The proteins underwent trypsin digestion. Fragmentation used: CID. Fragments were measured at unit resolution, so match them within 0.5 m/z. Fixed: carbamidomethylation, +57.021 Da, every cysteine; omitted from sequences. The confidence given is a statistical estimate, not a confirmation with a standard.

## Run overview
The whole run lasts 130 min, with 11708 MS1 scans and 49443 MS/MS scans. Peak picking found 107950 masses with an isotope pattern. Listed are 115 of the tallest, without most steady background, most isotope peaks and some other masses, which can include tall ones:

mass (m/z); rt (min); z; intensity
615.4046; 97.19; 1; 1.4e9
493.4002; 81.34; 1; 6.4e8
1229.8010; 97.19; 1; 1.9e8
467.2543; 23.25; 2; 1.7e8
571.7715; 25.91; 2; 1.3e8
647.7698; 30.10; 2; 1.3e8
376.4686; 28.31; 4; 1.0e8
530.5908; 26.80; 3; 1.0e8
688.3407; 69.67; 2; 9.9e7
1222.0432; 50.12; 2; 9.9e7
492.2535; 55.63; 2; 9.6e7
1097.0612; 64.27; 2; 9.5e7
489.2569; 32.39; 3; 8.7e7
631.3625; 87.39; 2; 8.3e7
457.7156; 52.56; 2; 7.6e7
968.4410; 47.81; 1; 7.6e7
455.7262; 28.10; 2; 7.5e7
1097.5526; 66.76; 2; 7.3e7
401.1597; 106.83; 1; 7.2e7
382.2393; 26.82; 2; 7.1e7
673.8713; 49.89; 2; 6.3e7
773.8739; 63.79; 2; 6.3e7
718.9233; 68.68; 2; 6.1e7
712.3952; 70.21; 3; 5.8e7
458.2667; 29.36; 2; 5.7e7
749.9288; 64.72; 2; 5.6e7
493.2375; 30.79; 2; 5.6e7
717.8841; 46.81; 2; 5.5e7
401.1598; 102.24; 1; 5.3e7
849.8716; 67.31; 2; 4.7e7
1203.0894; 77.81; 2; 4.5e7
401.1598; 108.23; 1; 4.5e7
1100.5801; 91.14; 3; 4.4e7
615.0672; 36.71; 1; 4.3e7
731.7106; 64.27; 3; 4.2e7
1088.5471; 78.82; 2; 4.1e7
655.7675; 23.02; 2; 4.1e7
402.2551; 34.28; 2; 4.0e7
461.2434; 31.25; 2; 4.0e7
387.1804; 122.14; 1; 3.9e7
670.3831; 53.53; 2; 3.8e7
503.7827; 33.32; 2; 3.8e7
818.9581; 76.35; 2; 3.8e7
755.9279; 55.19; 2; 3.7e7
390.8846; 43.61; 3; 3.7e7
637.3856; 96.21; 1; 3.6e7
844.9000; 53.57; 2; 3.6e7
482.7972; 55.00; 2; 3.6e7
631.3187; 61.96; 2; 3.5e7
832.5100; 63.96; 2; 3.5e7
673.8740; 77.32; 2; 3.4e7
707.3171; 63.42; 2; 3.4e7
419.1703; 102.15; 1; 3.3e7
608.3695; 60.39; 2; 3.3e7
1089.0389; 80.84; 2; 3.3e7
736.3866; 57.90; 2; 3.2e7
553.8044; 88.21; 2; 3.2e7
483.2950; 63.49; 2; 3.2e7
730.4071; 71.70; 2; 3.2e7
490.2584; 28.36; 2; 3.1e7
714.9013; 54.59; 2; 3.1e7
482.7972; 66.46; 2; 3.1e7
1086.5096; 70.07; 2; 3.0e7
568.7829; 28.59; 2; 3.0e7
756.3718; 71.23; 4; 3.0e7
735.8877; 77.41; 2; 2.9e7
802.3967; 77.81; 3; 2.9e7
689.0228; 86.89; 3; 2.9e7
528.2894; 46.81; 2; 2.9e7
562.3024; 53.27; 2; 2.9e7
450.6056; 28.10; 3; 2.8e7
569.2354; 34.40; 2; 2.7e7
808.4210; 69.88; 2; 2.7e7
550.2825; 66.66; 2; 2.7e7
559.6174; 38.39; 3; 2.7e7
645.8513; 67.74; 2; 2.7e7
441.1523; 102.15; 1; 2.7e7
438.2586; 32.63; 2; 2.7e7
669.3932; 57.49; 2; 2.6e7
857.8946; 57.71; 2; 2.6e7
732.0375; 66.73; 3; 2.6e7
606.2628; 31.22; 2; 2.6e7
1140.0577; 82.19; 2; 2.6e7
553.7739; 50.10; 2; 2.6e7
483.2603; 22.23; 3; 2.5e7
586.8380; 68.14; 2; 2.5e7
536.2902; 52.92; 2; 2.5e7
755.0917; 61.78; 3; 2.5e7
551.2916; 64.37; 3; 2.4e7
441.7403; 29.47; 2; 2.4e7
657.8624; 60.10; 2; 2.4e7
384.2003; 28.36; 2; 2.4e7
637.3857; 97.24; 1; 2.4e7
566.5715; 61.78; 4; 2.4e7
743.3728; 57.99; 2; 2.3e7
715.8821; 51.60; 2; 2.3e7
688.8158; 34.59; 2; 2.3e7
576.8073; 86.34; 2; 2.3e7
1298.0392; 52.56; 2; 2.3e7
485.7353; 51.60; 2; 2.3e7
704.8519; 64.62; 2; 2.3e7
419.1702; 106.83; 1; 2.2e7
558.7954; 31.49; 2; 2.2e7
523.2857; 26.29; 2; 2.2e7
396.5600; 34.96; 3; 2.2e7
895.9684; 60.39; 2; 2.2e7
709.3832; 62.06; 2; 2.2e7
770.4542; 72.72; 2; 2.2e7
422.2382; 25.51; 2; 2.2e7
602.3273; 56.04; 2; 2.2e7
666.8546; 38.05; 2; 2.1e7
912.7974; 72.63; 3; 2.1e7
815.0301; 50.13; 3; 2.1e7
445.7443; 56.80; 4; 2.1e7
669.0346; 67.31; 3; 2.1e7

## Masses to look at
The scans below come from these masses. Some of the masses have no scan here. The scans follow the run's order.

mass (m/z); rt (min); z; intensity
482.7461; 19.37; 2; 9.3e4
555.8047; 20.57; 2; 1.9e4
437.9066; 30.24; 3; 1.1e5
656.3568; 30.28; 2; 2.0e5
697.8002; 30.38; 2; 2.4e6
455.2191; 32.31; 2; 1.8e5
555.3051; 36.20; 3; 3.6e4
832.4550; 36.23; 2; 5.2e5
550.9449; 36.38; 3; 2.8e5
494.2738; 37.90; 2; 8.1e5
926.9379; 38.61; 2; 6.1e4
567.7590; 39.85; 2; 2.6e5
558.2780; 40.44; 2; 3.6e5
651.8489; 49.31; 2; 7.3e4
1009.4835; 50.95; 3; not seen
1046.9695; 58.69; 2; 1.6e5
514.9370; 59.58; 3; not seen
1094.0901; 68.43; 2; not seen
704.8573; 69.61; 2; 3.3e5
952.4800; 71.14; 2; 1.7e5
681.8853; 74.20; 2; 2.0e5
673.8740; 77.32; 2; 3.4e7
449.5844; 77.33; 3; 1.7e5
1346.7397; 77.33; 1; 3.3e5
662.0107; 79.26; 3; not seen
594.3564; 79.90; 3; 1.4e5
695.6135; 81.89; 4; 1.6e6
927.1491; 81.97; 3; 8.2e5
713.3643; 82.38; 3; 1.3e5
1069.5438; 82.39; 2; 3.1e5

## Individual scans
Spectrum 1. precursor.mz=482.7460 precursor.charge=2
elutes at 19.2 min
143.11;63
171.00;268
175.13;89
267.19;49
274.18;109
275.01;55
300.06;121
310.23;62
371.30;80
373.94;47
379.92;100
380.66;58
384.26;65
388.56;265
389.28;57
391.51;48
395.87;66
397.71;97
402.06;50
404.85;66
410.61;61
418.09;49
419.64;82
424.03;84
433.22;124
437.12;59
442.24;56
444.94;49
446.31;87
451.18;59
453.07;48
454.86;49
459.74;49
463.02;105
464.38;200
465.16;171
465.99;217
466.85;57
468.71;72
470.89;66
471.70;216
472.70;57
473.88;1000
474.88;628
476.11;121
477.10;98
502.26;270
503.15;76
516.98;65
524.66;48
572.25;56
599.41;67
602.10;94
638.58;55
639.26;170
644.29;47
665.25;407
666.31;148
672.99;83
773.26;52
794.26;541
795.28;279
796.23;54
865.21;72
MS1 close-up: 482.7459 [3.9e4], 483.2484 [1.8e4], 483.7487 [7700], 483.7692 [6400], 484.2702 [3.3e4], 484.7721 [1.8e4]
Assigned peaks: y1 at 175.13, y2 at 274.18, y4 at 502.26, y5 at 665.25, y6 at 794.26, y6(2+) at 397.71, y7 at 865.21, y7(2+) at 433.22, b2 at 171.00, b3 at 300.06, b4 at 463.02, b7-17 at 773.26, a2 at 143.11, precursor-18(2+) at 473.88, y4 isotope at 503.15, y5 isotope at 666.31, y6 isotope at 795.28
Match: VAEYNNVR, 99%

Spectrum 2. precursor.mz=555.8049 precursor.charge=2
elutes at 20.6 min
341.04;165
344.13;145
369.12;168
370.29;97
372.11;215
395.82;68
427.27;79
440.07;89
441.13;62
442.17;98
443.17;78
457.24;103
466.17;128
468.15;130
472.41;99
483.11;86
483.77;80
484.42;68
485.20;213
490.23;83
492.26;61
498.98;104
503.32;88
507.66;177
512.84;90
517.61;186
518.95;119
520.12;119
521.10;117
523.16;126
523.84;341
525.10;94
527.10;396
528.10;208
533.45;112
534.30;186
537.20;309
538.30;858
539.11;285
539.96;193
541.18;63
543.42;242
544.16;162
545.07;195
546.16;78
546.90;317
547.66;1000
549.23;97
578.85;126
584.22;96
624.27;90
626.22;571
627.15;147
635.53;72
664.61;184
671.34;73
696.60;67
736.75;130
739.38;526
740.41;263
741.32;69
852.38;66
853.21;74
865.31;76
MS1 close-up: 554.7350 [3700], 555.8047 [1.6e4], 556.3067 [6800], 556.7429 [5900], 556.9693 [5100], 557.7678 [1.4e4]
Assigned peaks: y3 at 369.12, y4 at 440.07, y5 at 527.10, y6 at 626.22, y7 at 739.38, y8 at 852.38, y9(2+) at 483.77, b4 at 372.11, b5 at 485.20, b6 at 584.22, b7 at 671.34, b5-17 at 468.15, a4 at 344.13, precursor-18(2+) at 546.90, y6 isotope at 627.15, y7 isotope at 740.41
Match: GSNIIVSAHGR, 99%

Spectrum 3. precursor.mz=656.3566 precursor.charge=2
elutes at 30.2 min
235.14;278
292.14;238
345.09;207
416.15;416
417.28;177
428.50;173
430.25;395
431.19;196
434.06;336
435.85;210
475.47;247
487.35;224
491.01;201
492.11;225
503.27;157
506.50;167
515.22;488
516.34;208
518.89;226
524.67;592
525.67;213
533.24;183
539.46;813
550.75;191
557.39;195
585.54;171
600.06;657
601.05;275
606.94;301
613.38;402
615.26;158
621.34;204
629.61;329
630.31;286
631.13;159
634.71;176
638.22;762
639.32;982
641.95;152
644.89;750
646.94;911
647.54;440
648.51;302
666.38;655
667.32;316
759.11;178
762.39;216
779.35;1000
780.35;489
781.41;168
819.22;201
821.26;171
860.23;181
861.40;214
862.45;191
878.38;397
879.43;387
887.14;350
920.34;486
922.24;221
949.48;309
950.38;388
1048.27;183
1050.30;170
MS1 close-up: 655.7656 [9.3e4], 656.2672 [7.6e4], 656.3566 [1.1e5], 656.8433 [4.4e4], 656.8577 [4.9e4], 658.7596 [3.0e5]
Assigned peaks: y4 at 503.27, y5 at 666.38, y6 at 779.35, y7 at 878.38, y8 at 949.48, y8(2+) at 475.47, y10(2+) at 539.46, b2 at 235.14, b3 at 292.14, b5 at 434.06, b6 at 533.24, y6-17 at 762.39, y7-17 at 861.40, b4-18 at 345.09, b5-18 at 416.15, b6-18 at 515.22, precursor-18(2+) at 646.94, b6-18 isotope at 516.34, y5 isotope at 667.32, y6 isotope at 780.35
Match: SFGAAVIYNNKK, 99%

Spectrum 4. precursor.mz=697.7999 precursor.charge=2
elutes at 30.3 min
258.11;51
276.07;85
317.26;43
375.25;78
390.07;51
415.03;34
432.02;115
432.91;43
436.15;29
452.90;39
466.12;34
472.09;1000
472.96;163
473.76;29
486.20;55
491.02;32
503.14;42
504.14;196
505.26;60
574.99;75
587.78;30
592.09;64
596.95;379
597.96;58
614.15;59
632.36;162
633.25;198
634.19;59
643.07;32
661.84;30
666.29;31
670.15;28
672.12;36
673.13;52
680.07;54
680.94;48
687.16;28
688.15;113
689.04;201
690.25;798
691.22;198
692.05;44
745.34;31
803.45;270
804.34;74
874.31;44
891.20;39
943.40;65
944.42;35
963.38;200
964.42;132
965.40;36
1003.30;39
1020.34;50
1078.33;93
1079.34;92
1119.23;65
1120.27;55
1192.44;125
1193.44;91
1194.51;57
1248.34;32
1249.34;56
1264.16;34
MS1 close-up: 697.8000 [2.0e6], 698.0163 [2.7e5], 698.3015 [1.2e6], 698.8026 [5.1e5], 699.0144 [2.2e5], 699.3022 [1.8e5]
Assigned peaks: y2 at 276.07, y3 at 375.25, y4 at 504.14, y5 at 633.25, y6 at 690.25, y7 at 803.45, y8 at 963.38, y9 at 1078.33, y10 at 1192.44, y10(2+) at 596.95, y11(2+) at 632.36, b4 at 432.02, b5 at 592.09, b8 at 891.20, b9 at 1020.34, b10 at 1119.23, b11 at 1248.34, y2-18 at 258.11, y4-18 at 486.20, b4-17 at 415.03, b5-17 at 574.99, b6-18 at 687.16, b6-17 at 688.15, b8-17 at 874.31, b9-17 at 1003.30, precursor-18(2+) at 689.04, b4 isotope at 432.91, y4 isotope at 505.26, y5 isotope at 634.19, y6 isotope at 691.22, y7 isotope at 804.34, y8 isotope at 964.42, b10 isotope at 1120.27, y10 isotope at 1193.44
Match: MANDCIGEEVEK, 99%

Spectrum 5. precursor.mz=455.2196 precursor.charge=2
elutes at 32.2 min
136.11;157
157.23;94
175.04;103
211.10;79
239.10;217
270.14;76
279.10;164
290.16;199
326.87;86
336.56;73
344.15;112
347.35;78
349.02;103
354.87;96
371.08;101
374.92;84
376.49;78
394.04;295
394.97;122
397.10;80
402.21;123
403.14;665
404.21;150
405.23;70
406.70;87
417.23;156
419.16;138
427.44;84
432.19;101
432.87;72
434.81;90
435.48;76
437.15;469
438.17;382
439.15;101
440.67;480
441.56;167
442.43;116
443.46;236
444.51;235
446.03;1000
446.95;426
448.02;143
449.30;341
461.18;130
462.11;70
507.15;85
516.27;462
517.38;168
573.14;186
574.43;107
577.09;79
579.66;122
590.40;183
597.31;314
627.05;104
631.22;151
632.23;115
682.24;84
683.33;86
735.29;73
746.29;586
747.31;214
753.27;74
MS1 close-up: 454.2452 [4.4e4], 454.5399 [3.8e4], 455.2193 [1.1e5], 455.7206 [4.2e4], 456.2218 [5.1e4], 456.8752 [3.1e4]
Assigned peaks: y1 at 175.04, y3 at 403.14, y4 at 516.27, y5 at 631.22, y6 at 746.29, b2 at 279.10, b3 at 394.04, b4 at 507.15, b6 at 735.29, precursor-18(2+) at 446.03, y3 isotope at 404.21, y4 isotope at 517.38, y6 isotope at 747.31
Match: YDDIVER, 65%; else none of these, 35%

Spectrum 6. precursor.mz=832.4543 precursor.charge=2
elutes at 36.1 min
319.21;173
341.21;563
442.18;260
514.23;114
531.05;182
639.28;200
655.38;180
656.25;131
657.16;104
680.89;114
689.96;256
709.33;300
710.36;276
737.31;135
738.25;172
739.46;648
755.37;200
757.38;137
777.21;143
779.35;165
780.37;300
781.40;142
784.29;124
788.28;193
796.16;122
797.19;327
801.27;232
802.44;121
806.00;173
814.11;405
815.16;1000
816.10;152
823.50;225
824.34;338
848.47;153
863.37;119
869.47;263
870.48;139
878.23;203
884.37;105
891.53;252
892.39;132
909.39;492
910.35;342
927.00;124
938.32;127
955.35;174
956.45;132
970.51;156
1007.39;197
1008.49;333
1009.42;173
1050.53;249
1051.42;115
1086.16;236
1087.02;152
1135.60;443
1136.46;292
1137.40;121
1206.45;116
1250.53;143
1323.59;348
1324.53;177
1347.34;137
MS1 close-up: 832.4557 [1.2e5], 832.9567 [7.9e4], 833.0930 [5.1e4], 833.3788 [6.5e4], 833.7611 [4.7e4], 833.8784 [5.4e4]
Assigned peaks: y3 at 341.21, y4 at 442.18, y7 at 709.33, y8 at 780.37, y9 at 909.39, y10 at 1008.49, y12 at 1250.53, y13(2+) at 689.96, y14(2+) at 739.46, b6 at 656.25, b7 at 755.37, b8 at 884.37, b9 at 955.35, b13 at 1323.59, b6-17 at 639.28, b7-18 at 737.31, b7-17 at 738.25, b9-17 at 938.32, precursor-18(2+) at 823.50, precursor-17(2+) at 824.34, y8 isotope at 781.40, y9 isotope at 910.35, b9 isotope at 956.45, y10 isotope at 1009.42, b13 isotope at 1324.53
Match: SVVQNQVEAPVATPPK, 99%

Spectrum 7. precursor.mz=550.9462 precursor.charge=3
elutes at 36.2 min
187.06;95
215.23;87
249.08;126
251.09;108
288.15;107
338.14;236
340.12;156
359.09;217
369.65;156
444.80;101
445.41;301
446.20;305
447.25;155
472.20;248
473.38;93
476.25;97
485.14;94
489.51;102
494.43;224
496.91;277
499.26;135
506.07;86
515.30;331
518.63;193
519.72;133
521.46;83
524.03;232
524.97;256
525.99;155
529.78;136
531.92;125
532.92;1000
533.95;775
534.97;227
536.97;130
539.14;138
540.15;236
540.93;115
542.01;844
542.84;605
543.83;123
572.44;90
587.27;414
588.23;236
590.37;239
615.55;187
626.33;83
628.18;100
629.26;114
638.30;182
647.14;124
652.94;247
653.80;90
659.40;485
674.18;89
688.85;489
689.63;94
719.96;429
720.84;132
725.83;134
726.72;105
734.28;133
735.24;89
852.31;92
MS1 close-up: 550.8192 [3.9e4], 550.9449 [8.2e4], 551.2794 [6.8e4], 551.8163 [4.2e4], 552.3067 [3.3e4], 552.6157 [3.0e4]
Assigned peaks: y2 at 288.15, y3 at 359.09, y4 at 472.20, y5 at 587.27, y12(2+) at 626.33, y14(2+) at 725.83, b10(2+) at 476.25, b11(2+) at 532.92, b12(2+) at 590.37, b7-18 or b13(2+) at 647.14, y4 isotope at 473.38
Match: AEQAHGANN[Deamidated]GLDIALR, 80%; else AEQAHGAN[Deamidated]NGLDIALR, 15%
Positional isomers that this scan does not fully resolve.

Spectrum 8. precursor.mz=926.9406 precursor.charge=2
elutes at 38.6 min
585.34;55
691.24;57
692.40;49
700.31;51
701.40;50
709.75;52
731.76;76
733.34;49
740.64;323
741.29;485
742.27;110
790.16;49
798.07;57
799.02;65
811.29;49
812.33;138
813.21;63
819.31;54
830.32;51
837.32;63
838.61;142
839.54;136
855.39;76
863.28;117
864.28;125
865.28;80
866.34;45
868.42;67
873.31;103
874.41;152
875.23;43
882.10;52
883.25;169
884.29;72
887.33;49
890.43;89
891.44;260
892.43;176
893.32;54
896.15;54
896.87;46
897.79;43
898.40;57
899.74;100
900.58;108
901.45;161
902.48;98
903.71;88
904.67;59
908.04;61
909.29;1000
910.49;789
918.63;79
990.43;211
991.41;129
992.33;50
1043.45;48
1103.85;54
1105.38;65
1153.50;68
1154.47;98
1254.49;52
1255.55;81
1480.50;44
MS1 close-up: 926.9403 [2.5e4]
Assigned peaks: y6 at 691.24, y7 at 819.31, y9 at 990.43, y10 at 1153.50, y11 at 1254.49, y13(2+) at 741.29, b7 at 700.31, b8 at 863.28, y16-18(2+) at 874.41, y9 isotope at 991.41
Match: SGLDPETYGNQNSTITR, 99%

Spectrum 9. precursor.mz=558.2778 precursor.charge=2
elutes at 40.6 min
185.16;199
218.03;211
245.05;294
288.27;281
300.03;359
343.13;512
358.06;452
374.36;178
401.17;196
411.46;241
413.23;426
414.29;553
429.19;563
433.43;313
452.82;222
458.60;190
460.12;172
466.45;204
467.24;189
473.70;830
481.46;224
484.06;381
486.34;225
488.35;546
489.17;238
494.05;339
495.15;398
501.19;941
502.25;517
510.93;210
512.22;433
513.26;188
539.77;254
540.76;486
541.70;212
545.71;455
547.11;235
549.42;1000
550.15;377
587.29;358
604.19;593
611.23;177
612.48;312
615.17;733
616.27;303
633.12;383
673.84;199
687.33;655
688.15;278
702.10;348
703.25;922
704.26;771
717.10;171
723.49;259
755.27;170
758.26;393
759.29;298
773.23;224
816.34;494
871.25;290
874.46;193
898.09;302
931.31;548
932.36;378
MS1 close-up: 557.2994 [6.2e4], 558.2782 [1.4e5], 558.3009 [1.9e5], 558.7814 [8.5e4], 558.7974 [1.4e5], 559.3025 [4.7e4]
Assigned peaks: y3 at 343.13, y4 at 414.29, y5 at 501.19, y6 at 687.33, y7 at 758.26, y8 at 871.25, b2 at 245.05, b3 at 358.06, b4 at 429.19, b5 at 615.17, b7 at 773.23, b7-18 at 755.27, a4 at 401.17, precursor-18(2+) at 549.42, b5 isotope at 616.27, y6 isotope at 688.15
Match: DEIAWSAPAR, 99%

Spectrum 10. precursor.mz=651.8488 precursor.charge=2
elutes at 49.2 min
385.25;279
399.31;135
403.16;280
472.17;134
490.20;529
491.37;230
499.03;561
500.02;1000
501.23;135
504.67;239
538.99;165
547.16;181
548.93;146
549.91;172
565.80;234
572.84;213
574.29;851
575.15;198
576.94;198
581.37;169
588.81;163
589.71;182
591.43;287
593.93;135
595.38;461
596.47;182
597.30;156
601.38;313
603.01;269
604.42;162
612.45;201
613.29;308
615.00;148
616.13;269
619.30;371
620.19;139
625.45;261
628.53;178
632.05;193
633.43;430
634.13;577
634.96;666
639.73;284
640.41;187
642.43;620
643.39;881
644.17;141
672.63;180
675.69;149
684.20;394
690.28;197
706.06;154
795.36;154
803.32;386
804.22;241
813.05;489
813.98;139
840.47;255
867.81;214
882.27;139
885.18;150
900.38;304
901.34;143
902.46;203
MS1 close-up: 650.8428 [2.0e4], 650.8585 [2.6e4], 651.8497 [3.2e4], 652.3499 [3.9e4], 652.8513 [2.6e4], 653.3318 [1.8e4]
Assigned peaks: y3 at 403.16, y4 at 490.20, y5 at 619.30, y6 at 690.28, y7 at 803.32, y8 at 902.46, b6 at 613.29, b7 at 684.20, b9 at 900.38, b8-18 at 795.36, a5 or y4-18 at 472.17, y4 isotope at 491.37, y5 isotope at 620.19, y7 isotope at 804.22, b9 isotope at 901.34
Match: DLTAVIAESQQK, 99%

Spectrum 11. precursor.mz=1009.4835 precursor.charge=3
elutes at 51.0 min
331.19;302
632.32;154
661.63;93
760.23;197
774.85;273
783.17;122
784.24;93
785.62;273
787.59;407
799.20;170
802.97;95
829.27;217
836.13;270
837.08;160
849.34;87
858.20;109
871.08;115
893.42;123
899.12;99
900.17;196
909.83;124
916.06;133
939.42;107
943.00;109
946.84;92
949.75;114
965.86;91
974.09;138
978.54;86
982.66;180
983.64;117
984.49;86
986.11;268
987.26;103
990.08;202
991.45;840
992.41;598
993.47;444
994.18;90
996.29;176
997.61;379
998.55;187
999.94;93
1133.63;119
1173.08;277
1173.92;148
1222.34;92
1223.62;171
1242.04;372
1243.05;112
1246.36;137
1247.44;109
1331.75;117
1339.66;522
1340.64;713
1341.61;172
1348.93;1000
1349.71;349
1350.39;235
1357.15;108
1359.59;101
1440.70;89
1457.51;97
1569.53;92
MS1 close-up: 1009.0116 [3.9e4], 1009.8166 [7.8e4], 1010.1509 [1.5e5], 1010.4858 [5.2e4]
Assigned peaks: y4 at 331.19, b9 at 783.17, b30(2+) at 1348.93, b30-18(2+) at 1339.66
Match: AAPSGRGGEAGGSIGCAGGQRGEDAVDVGVVGGV, 45%; else none of these, 55%

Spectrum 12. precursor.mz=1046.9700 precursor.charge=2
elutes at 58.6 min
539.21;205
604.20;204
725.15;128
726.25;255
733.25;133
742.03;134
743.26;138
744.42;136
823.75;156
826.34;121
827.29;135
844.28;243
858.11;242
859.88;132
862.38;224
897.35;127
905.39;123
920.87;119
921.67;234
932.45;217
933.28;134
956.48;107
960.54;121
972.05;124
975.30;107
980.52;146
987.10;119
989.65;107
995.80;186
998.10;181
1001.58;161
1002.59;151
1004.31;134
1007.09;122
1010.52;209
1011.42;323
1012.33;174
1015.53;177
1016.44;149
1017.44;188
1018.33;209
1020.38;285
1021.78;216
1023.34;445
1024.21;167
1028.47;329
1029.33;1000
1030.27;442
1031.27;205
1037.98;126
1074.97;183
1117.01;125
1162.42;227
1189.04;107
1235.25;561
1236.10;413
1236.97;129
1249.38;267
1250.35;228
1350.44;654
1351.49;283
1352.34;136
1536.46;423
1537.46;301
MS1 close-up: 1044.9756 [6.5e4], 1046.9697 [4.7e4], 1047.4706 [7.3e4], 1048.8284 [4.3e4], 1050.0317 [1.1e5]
Assigned peaks: y6 at 604.20, y7 at 733.25, y8 at 862.38, y9 at 933.28, y11 at 1162.42, y12 at 1249.38, y13 at 1350.44, y14 at 1536.46, y17(2+) at 932.45, b6 at 743.26, b7 at 844.28, b5-18 at 539.21, b6-18 at 725.15, b6-17 at 726.25, b7-18 at 826.34, b7-17 at 827.29, a9 at 1018.33, b9-17 or y10-18 at 1029.33, precursor-18(2+) at 1037.98, y12 isotope at 1250.35, y13 isotope at 1351.49, y14 isotope at 1537.46
Match: DNLTLWTSDNAEEGGDDIK, 75%; else DNLTLWTSDNAEDGGDEIK, 10%; else DNLTLWTSDNAEDAGDDIK, 10%
More than one peptide fits the precursor and some of the fragments.

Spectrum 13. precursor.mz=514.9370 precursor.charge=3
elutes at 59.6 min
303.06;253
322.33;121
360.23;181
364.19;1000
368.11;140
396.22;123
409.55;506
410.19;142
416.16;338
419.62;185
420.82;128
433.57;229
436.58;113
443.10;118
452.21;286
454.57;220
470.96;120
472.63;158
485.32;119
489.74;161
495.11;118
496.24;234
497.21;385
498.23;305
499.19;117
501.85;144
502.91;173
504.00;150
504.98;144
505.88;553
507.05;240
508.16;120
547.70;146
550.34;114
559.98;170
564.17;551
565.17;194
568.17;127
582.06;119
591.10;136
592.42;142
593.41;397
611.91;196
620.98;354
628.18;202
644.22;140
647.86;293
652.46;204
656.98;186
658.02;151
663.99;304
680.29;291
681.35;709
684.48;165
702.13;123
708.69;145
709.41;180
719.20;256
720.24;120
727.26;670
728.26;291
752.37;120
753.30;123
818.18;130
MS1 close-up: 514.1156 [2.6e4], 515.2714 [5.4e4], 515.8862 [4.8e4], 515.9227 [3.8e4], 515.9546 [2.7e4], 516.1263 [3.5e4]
Assigned peaks: no assignments
Match: unknown

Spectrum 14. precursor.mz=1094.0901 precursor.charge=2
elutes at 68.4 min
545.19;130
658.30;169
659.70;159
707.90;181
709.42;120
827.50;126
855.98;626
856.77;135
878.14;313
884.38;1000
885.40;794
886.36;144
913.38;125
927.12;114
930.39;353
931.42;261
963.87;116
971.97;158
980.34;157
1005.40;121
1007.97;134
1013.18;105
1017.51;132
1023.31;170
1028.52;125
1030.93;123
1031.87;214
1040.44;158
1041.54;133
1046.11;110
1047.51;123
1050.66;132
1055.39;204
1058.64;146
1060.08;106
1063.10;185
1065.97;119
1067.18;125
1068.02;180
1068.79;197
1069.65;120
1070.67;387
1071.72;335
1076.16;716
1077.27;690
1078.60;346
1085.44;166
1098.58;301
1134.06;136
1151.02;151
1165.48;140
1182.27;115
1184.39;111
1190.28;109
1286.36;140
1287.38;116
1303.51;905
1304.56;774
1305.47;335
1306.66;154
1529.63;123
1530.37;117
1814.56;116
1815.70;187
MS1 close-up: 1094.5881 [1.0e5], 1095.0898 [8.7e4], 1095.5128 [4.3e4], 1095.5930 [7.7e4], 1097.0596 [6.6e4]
Assigned peaks: y5 at 545.19, y6 at 658.30, y8 at 884.38, y16(2+) at 855.98, y17(2+) at 913.38, y18(2+) at 963.87, b12 at 1303.51, b14 at 1529.63, b12 isotope at 1304.56
Match: FITDVGATINRDPEIGDLLK, 90%

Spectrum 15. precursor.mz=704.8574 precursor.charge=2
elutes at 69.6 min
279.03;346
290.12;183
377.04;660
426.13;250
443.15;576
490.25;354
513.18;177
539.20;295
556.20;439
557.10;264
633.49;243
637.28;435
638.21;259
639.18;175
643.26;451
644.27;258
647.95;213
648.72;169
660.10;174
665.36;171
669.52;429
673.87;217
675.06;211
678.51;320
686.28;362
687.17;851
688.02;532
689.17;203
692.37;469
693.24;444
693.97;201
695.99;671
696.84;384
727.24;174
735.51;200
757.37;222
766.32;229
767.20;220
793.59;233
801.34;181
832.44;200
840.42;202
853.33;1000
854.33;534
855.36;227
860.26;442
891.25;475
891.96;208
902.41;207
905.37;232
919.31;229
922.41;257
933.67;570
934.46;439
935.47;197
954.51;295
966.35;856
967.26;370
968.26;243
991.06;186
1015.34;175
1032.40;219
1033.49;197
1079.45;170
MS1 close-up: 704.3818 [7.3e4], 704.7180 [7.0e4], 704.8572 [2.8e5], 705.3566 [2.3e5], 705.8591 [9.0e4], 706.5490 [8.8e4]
Assigned peaks: y2 at 290.12, y3 at 377.04, y4 at 490.25, y5 at 637.28, y6 at 766.32, y7 at 853.33, y8 at 966.35, y9 at 1079.45, y11(2+) at 647.95, b4 at 443.15, b5 at 556.20, b6 at 643.26, b8 at 919.31, b9 at 1032.40, b4-17 at 426.13, b5-17 at 539.20, b8-17 at 902.41, precursor-18(2+) at 695.99, y7 isotope at 854.33, y8 isotope at 967.26
Match: NTNLLSEFISDR, 99%

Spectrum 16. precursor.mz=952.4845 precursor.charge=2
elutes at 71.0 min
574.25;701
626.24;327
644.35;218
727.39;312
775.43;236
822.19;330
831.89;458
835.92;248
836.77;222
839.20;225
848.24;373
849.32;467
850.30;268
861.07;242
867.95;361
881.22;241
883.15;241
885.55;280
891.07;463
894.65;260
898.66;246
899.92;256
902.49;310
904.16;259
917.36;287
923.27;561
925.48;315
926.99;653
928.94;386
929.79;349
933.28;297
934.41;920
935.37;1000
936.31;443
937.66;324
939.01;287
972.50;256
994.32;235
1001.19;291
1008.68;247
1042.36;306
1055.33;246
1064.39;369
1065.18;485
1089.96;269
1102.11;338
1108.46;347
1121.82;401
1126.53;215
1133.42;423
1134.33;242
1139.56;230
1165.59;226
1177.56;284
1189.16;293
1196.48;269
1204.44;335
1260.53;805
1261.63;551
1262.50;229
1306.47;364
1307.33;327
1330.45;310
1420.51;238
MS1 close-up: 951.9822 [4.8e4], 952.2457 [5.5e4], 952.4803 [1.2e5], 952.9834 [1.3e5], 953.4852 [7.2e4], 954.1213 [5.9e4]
Assigned peaks: y6 at 574.25, y8 at 849.32, y10 at 1064.39, y11 at 1177.56, y12 at 1306.47, b7 at 727.39, b10 at 1055.33, b12 at 1330.45, y8 isotope at 850.30, y12 isotope at 1307.33
Match: WGGALIELSQFQGPADSK, 90%

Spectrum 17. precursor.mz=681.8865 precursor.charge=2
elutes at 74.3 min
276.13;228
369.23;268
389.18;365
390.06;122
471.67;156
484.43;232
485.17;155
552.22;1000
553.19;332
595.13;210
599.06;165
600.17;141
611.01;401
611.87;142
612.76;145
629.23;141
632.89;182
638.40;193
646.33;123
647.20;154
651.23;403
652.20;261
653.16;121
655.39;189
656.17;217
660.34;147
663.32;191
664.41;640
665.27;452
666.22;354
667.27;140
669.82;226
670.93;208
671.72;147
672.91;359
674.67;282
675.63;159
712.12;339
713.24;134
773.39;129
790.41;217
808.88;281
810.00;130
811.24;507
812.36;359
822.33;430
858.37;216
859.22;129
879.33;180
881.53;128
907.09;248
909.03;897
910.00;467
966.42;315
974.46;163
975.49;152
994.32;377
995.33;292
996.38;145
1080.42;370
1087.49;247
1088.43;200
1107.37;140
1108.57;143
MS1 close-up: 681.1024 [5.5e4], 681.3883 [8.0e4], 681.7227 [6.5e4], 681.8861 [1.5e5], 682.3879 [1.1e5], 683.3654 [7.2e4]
Assigned peaks: y2 at 276.13, y3 at 389.18, y4 at 552.22, y5 at 651.23, y7 at 879.33, y8 at 994.32, y9 at 1107.37, y10(2+) at 611.01, y11(2+) at 646.33, b4 at 369.23, b6 at 599.06, b7 at 712.12, b8 at 811.24, b9 at 974.46, b10 at 1087.49, precursor-18(2+) at 672.91, y3 isotope at 390.06, y4 isotope at 553.19, b7 isotope at 713.24, y8 isotope at 995.33, b10 isotope at 1088.43
Match: AALLDDIVYITR, 99%

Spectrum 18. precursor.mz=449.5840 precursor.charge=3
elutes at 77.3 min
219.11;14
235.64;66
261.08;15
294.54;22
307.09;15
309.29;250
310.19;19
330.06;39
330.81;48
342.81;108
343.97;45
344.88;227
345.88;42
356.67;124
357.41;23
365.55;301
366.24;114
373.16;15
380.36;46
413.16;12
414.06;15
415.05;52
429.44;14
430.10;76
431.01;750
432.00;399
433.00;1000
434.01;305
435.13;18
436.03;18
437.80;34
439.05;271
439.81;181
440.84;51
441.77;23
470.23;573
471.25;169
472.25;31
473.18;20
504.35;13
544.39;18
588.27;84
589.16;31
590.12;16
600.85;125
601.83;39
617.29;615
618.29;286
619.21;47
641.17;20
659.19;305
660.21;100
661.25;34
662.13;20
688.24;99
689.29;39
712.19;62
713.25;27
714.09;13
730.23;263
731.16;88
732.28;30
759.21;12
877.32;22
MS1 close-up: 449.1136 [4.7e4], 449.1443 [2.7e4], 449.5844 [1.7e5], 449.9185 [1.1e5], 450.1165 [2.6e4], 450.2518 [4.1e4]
Assigned peaks: y4 at 470.23, y4(2+) at 235.64, y5 at 617.29, y5(2+) at 309.29, y6 at 688.24, y6(2+) at 344.88, y7(2+) at 380.36, y8(2+) at 437.80, b5 at 588.27, b6 at 659.19, b6(2+) at 330.06, b7 at 730.23, b7(2+) at 365.55, b8 at 877.32, b8(2+) at 439.05, b11(2+) at 600.85, b7-18 at 712.19, b7-18(2+) at 356.67, b8-18(2+) at 430.10, y4 isotope at 471.25, b5 isotope at 589.16, y5 isotope at 618.29, b6 isotope at 660.21, y6 isotope at 689.29, b7-18 isotope at 713.25, b7 isotope at 731.16
Match: MELVDAAFPLLK, 99%

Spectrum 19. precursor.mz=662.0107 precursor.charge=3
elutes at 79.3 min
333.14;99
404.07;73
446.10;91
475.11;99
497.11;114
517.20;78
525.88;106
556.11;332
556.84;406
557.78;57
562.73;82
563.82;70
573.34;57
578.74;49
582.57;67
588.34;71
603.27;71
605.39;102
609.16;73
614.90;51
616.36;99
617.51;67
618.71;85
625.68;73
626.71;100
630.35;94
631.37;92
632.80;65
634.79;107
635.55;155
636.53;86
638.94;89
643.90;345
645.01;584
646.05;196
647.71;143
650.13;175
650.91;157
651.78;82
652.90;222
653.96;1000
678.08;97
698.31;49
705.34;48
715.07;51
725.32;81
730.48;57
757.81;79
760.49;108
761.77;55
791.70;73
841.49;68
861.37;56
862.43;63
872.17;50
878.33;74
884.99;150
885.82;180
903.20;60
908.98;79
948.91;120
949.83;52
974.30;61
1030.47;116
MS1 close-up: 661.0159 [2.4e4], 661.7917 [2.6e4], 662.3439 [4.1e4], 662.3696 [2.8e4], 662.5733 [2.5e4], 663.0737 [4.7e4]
Assigned peaks: no assignments
Match: no reliable match

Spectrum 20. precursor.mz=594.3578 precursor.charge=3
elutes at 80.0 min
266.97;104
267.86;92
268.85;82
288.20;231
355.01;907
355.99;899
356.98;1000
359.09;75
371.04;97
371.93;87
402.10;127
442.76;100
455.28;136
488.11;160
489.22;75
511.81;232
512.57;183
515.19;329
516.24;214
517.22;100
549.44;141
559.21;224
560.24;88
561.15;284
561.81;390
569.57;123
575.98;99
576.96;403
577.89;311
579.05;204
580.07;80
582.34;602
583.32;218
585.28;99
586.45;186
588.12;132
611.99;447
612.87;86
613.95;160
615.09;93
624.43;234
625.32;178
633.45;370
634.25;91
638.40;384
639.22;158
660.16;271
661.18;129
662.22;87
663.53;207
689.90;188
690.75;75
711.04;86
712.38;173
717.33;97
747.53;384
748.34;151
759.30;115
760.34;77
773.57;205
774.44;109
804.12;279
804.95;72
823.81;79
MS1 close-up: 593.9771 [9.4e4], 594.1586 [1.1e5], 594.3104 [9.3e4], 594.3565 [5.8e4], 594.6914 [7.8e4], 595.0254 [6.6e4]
Assigned peaks: y2 at 288.20, y3 at 359.09, y4 at 488.11, y5 at 559.21, y6 at 660.16, y7 at 759.30, b10(2+) at 455.28, b11(2+) at 511.81, b12(2+) at 561.81, b13(2+) at 611.99, b16(2+) at 747.53, b17(2+) at 804.12, b14-18(2+) at 638.40, y5 isotope at 560.24, y6 isotope at 661.18
Match: VPIVTTVAGALVTAEAIR, 90%

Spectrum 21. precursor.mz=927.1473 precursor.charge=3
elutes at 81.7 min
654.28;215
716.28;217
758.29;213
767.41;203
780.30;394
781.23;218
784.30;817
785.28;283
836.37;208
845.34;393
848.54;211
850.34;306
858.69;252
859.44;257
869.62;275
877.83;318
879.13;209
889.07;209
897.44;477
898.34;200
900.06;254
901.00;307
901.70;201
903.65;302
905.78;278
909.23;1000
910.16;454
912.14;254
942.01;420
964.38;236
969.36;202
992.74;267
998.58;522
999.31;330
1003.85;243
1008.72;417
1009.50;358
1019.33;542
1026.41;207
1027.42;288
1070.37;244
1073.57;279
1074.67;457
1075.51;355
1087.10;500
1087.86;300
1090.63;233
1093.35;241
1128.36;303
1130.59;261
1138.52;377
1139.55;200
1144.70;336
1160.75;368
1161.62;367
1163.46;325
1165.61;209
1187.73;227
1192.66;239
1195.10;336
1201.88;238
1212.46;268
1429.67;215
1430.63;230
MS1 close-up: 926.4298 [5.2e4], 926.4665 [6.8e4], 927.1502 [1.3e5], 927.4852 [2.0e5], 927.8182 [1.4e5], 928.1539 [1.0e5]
Assigned peaks: y7 at 784.30, y8 at 897.44, y9 at 1026.41, y10 at 1163.46, y18(2+) at 1087.10, y21(3+) at 850.34, b11 at 1212.46, b15(2+) at 877.83, b16(2+) at 942.01, b17(2+) at 998.58, a7 at 716.28, y19(2+) or b20(2+) at 1160.75, y7 isotope at 785.28, y8 isotope at 898.34
Match: SSGDLFHELLLYQLHEIPNISPEK, 90%

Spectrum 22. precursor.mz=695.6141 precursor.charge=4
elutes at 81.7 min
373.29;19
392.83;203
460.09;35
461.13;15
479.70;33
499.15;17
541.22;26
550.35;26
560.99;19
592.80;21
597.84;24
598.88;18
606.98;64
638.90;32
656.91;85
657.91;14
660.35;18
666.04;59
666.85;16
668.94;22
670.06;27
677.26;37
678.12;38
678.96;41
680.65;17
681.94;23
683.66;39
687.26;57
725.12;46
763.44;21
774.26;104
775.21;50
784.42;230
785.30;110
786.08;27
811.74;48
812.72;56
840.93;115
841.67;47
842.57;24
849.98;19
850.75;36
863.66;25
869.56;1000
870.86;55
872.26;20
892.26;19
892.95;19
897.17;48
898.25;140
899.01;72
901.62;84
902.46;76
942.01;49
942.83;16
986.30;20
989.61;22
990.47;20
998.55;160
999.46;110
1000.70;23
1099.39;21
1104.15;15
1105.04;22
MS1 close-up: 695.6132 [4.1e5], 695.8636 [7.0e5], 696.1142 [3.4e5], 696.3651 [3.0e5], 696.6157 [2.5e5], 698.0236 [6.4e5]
Assigned peaks: y6 at 687.26, y7(2+) at 392.83, y14(2+) at 840.93, y22(3+) at 869.56, y23(3+) at 898.25, b9 at 986.30, b10 at 1099.39, b16(2+) at 942.01, b17(2+) at 998.55, y19(3+) or b20(3+) at 774.26, y13(2+) or y7 at 784.42
Match: SSGDLFHELLLYQLHEIPNISPEK, 99%

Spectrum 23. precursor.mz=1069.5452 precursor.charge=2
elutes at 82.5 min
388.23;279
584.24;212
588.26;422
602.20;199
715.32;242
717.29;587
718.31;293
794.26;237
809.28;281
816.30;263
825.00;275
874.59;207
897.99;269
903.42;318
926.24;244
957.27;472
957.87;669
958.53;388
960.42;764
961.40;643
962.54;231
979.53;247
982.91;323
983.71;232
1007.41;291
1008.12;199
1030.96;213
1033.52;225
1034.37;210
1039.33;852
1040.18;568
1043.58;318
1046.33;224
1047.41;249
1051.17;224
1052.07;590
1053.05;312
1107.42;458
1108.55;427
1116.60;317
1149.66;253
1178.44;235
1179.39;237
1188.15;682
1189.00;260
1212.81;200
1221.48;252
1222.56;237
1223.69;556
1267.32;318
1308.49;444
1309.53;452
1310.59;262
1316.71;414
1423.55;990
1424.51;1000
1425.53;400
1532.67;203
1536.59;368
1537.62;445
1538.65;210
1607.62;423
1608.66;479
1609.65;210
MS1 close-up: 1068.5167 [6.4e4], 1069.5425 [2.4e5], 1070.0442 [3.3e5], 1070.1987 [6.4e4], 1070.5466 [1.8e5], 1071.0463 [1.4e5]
Assigned peaks: y3 at 388.23, y5 at 588.26, y6 at 717.29, y7 at 816.30, y8 at 903.42, y9 at 960.42, y10 at 1107.42, y11 at 1221.48, y12 at 1308.49, y13 at 1423.55, y14 at 1536.59, y15 at 1607.62, b6 at 602.20, b7 at 715.32, b11 at 1178.44, b6-18 at 584.24, y6 isotope at 718.31, y11 isotope at 1222.56, y12 isotope at 1309.53, y13 isotope at 1424.51, y15 isotope at 1608.66
Match: SSLGWAIDSNFGSVESLIQK, 99%

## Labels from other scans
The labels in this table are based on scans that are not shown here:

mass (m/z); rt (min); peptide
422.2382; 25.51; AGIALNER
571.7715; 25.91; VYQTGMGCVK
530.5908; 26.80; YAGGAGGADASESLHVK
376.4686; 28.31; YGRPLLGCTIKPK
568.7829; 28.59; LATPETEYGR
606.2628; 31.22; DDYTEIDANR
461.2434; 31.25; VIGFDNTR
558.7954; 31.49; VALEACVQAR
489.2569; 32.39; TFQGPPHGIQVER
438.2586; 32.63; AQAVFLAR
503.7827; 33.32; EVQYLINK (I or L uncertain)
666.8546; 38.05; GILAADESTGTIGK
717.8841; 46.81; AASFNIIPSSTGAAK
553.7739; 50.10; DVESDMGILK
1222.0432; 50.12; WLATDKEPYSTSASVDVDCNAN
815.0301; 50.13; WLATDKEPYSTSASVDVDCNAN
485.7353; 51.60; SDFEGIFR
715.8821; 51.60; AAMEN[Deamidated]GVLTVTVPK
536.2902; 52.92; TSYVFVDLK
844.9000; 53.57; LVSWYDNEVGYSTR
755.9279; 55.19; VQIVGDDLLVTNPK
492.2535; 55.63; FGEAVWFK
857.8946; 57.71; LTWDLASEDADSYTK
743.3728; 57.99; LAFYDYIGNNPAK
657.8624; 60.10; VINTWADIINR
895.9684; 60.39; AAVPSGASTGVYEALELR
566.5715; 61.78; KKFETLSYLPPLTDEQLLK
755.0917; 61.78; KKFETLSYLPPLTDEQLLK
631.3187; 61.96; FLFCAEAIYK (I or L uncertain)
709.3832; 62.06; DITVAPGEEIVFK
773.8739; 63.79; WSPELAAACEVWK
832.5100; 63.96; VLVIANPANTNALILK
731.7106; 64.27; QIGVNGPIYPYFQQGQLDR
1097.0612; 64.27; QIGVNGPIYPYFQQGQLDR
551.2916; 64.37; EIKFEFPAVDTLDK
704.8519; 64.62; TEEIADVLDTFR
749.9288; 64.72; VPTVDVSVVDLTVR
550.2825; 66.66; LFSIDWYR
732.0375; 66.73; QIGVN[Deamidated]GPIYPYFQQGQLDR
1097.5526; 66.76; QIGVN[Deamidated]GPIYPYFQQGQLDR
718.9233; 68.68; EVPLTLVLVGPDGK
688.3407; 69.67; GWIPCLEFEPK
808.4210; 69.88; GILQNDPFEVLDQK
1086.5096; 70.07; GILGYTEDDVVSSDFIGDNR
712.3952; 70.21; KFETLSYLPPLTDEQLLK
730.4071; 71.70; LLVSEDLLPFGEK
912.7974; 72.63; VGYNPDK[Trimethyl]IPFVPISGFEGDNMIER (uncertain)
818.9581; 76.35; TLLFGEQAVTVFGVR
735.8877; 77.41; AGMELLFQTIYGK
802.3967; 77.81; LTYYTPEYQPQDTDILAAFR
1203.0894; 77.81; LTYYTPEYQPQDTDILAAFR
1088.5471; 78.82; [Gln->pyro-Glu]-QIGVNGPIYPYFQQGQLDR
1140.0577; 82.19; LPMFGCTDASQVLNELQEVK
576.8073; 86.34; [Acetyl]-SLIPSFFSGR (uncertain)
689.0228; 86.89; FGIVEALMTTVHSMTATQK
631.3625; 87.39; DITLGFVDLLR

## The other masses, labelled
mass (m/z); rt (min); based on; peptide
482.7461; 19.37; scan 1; VAEYNNVR
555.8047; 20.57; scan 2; GSNIIVSAHGR
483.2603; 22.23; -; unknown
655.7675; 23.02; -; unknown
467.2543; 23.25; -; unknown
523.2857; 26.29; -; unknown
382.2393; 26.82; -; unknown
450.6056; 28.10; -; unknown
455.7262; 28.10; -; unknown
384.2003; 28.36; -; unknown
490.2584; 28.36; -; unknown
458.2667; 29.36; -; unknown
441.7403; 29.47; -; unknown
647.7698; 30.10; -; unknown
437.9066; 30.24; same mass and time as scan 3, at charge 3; SFGAAVIYNNKK
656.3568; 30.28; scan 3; SFGAAVIYNNKK
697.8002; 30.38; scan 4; MANDCIGEEVEK
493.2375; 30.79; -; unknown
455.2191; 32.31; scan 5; YDDIVER (uncertain)
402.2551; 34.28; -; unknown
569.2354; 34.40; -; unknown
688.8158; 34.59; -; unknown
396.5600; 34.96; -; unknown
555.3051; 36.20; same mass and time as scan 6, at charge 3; SVVQNQVEAPVATPPK
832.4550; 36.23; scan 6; SVVQNQVEAPVATPPK
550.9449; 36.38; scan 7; AEQAHGANN[Deamidated]GLDIALR (site uncertain)
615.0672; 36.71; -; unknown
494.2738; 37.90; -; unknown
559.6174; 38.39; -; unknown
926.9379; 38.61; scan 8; SGLDPETYGNQNSTITR
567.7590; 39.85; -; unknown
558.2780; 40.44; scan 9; DEIAWSAPAR
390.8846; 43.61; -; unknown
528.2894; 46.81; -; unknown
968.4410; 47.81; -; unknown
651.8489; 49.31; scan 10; DLTAVIAESQQK
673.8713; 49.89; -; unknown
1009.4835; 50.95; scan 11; AAPSGRGGEAGGSIGCAGGQRGEDAVDVGVVGGV (only a guess)
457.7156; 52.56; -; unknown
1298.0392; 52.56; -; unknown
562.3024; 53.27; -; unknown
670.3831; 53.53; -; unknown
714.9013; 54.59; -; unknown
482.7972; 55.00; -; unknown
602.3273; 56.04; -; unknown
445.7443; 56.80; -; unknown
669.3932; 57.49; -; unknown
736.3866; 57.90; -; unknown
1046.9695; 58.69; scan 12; DNLTLWTSDNAEEGGDDIK (uncertain)
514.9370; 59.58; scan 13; unknown
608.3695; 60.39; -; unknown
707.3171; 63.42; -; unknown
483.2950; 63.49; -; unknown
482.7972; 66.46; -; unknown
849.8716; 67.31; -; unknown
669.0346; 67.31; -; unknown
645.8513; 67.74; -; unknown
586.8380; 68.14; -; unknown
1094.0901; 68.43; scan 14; FITDVGATINRDPEIGDLLK
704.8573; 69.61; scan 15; NTNLLSEFISDR
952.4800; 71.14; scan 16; WGGALIELSQFQGPADSK
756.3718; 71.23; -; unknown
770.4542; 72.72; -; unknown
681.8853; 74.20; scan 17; AALLDDIVYITR
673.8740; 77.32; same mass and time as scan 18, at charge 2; MELVDAAFPLLK
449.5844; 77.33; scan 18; MELVDAAFPLLK
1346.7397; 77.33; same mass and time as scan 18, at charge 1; MELVDAAFPLLK
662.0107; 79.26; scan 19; unknown
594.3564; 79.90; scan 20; VPIVTTVAGALVTAEAIR
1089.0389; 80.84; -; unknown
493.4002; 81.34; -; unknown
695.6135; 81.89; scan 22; SSGDLFHELLLYQLHEIPNISPEK
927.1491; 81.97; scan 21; SSGDLFHELLLYQLHEIPNISPEK
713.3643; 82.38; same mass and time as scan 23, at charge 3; SSLGWAIDSNFGSVESLIQK
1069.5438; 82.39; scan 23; SSLGWAIDSNFGSVESLIQK
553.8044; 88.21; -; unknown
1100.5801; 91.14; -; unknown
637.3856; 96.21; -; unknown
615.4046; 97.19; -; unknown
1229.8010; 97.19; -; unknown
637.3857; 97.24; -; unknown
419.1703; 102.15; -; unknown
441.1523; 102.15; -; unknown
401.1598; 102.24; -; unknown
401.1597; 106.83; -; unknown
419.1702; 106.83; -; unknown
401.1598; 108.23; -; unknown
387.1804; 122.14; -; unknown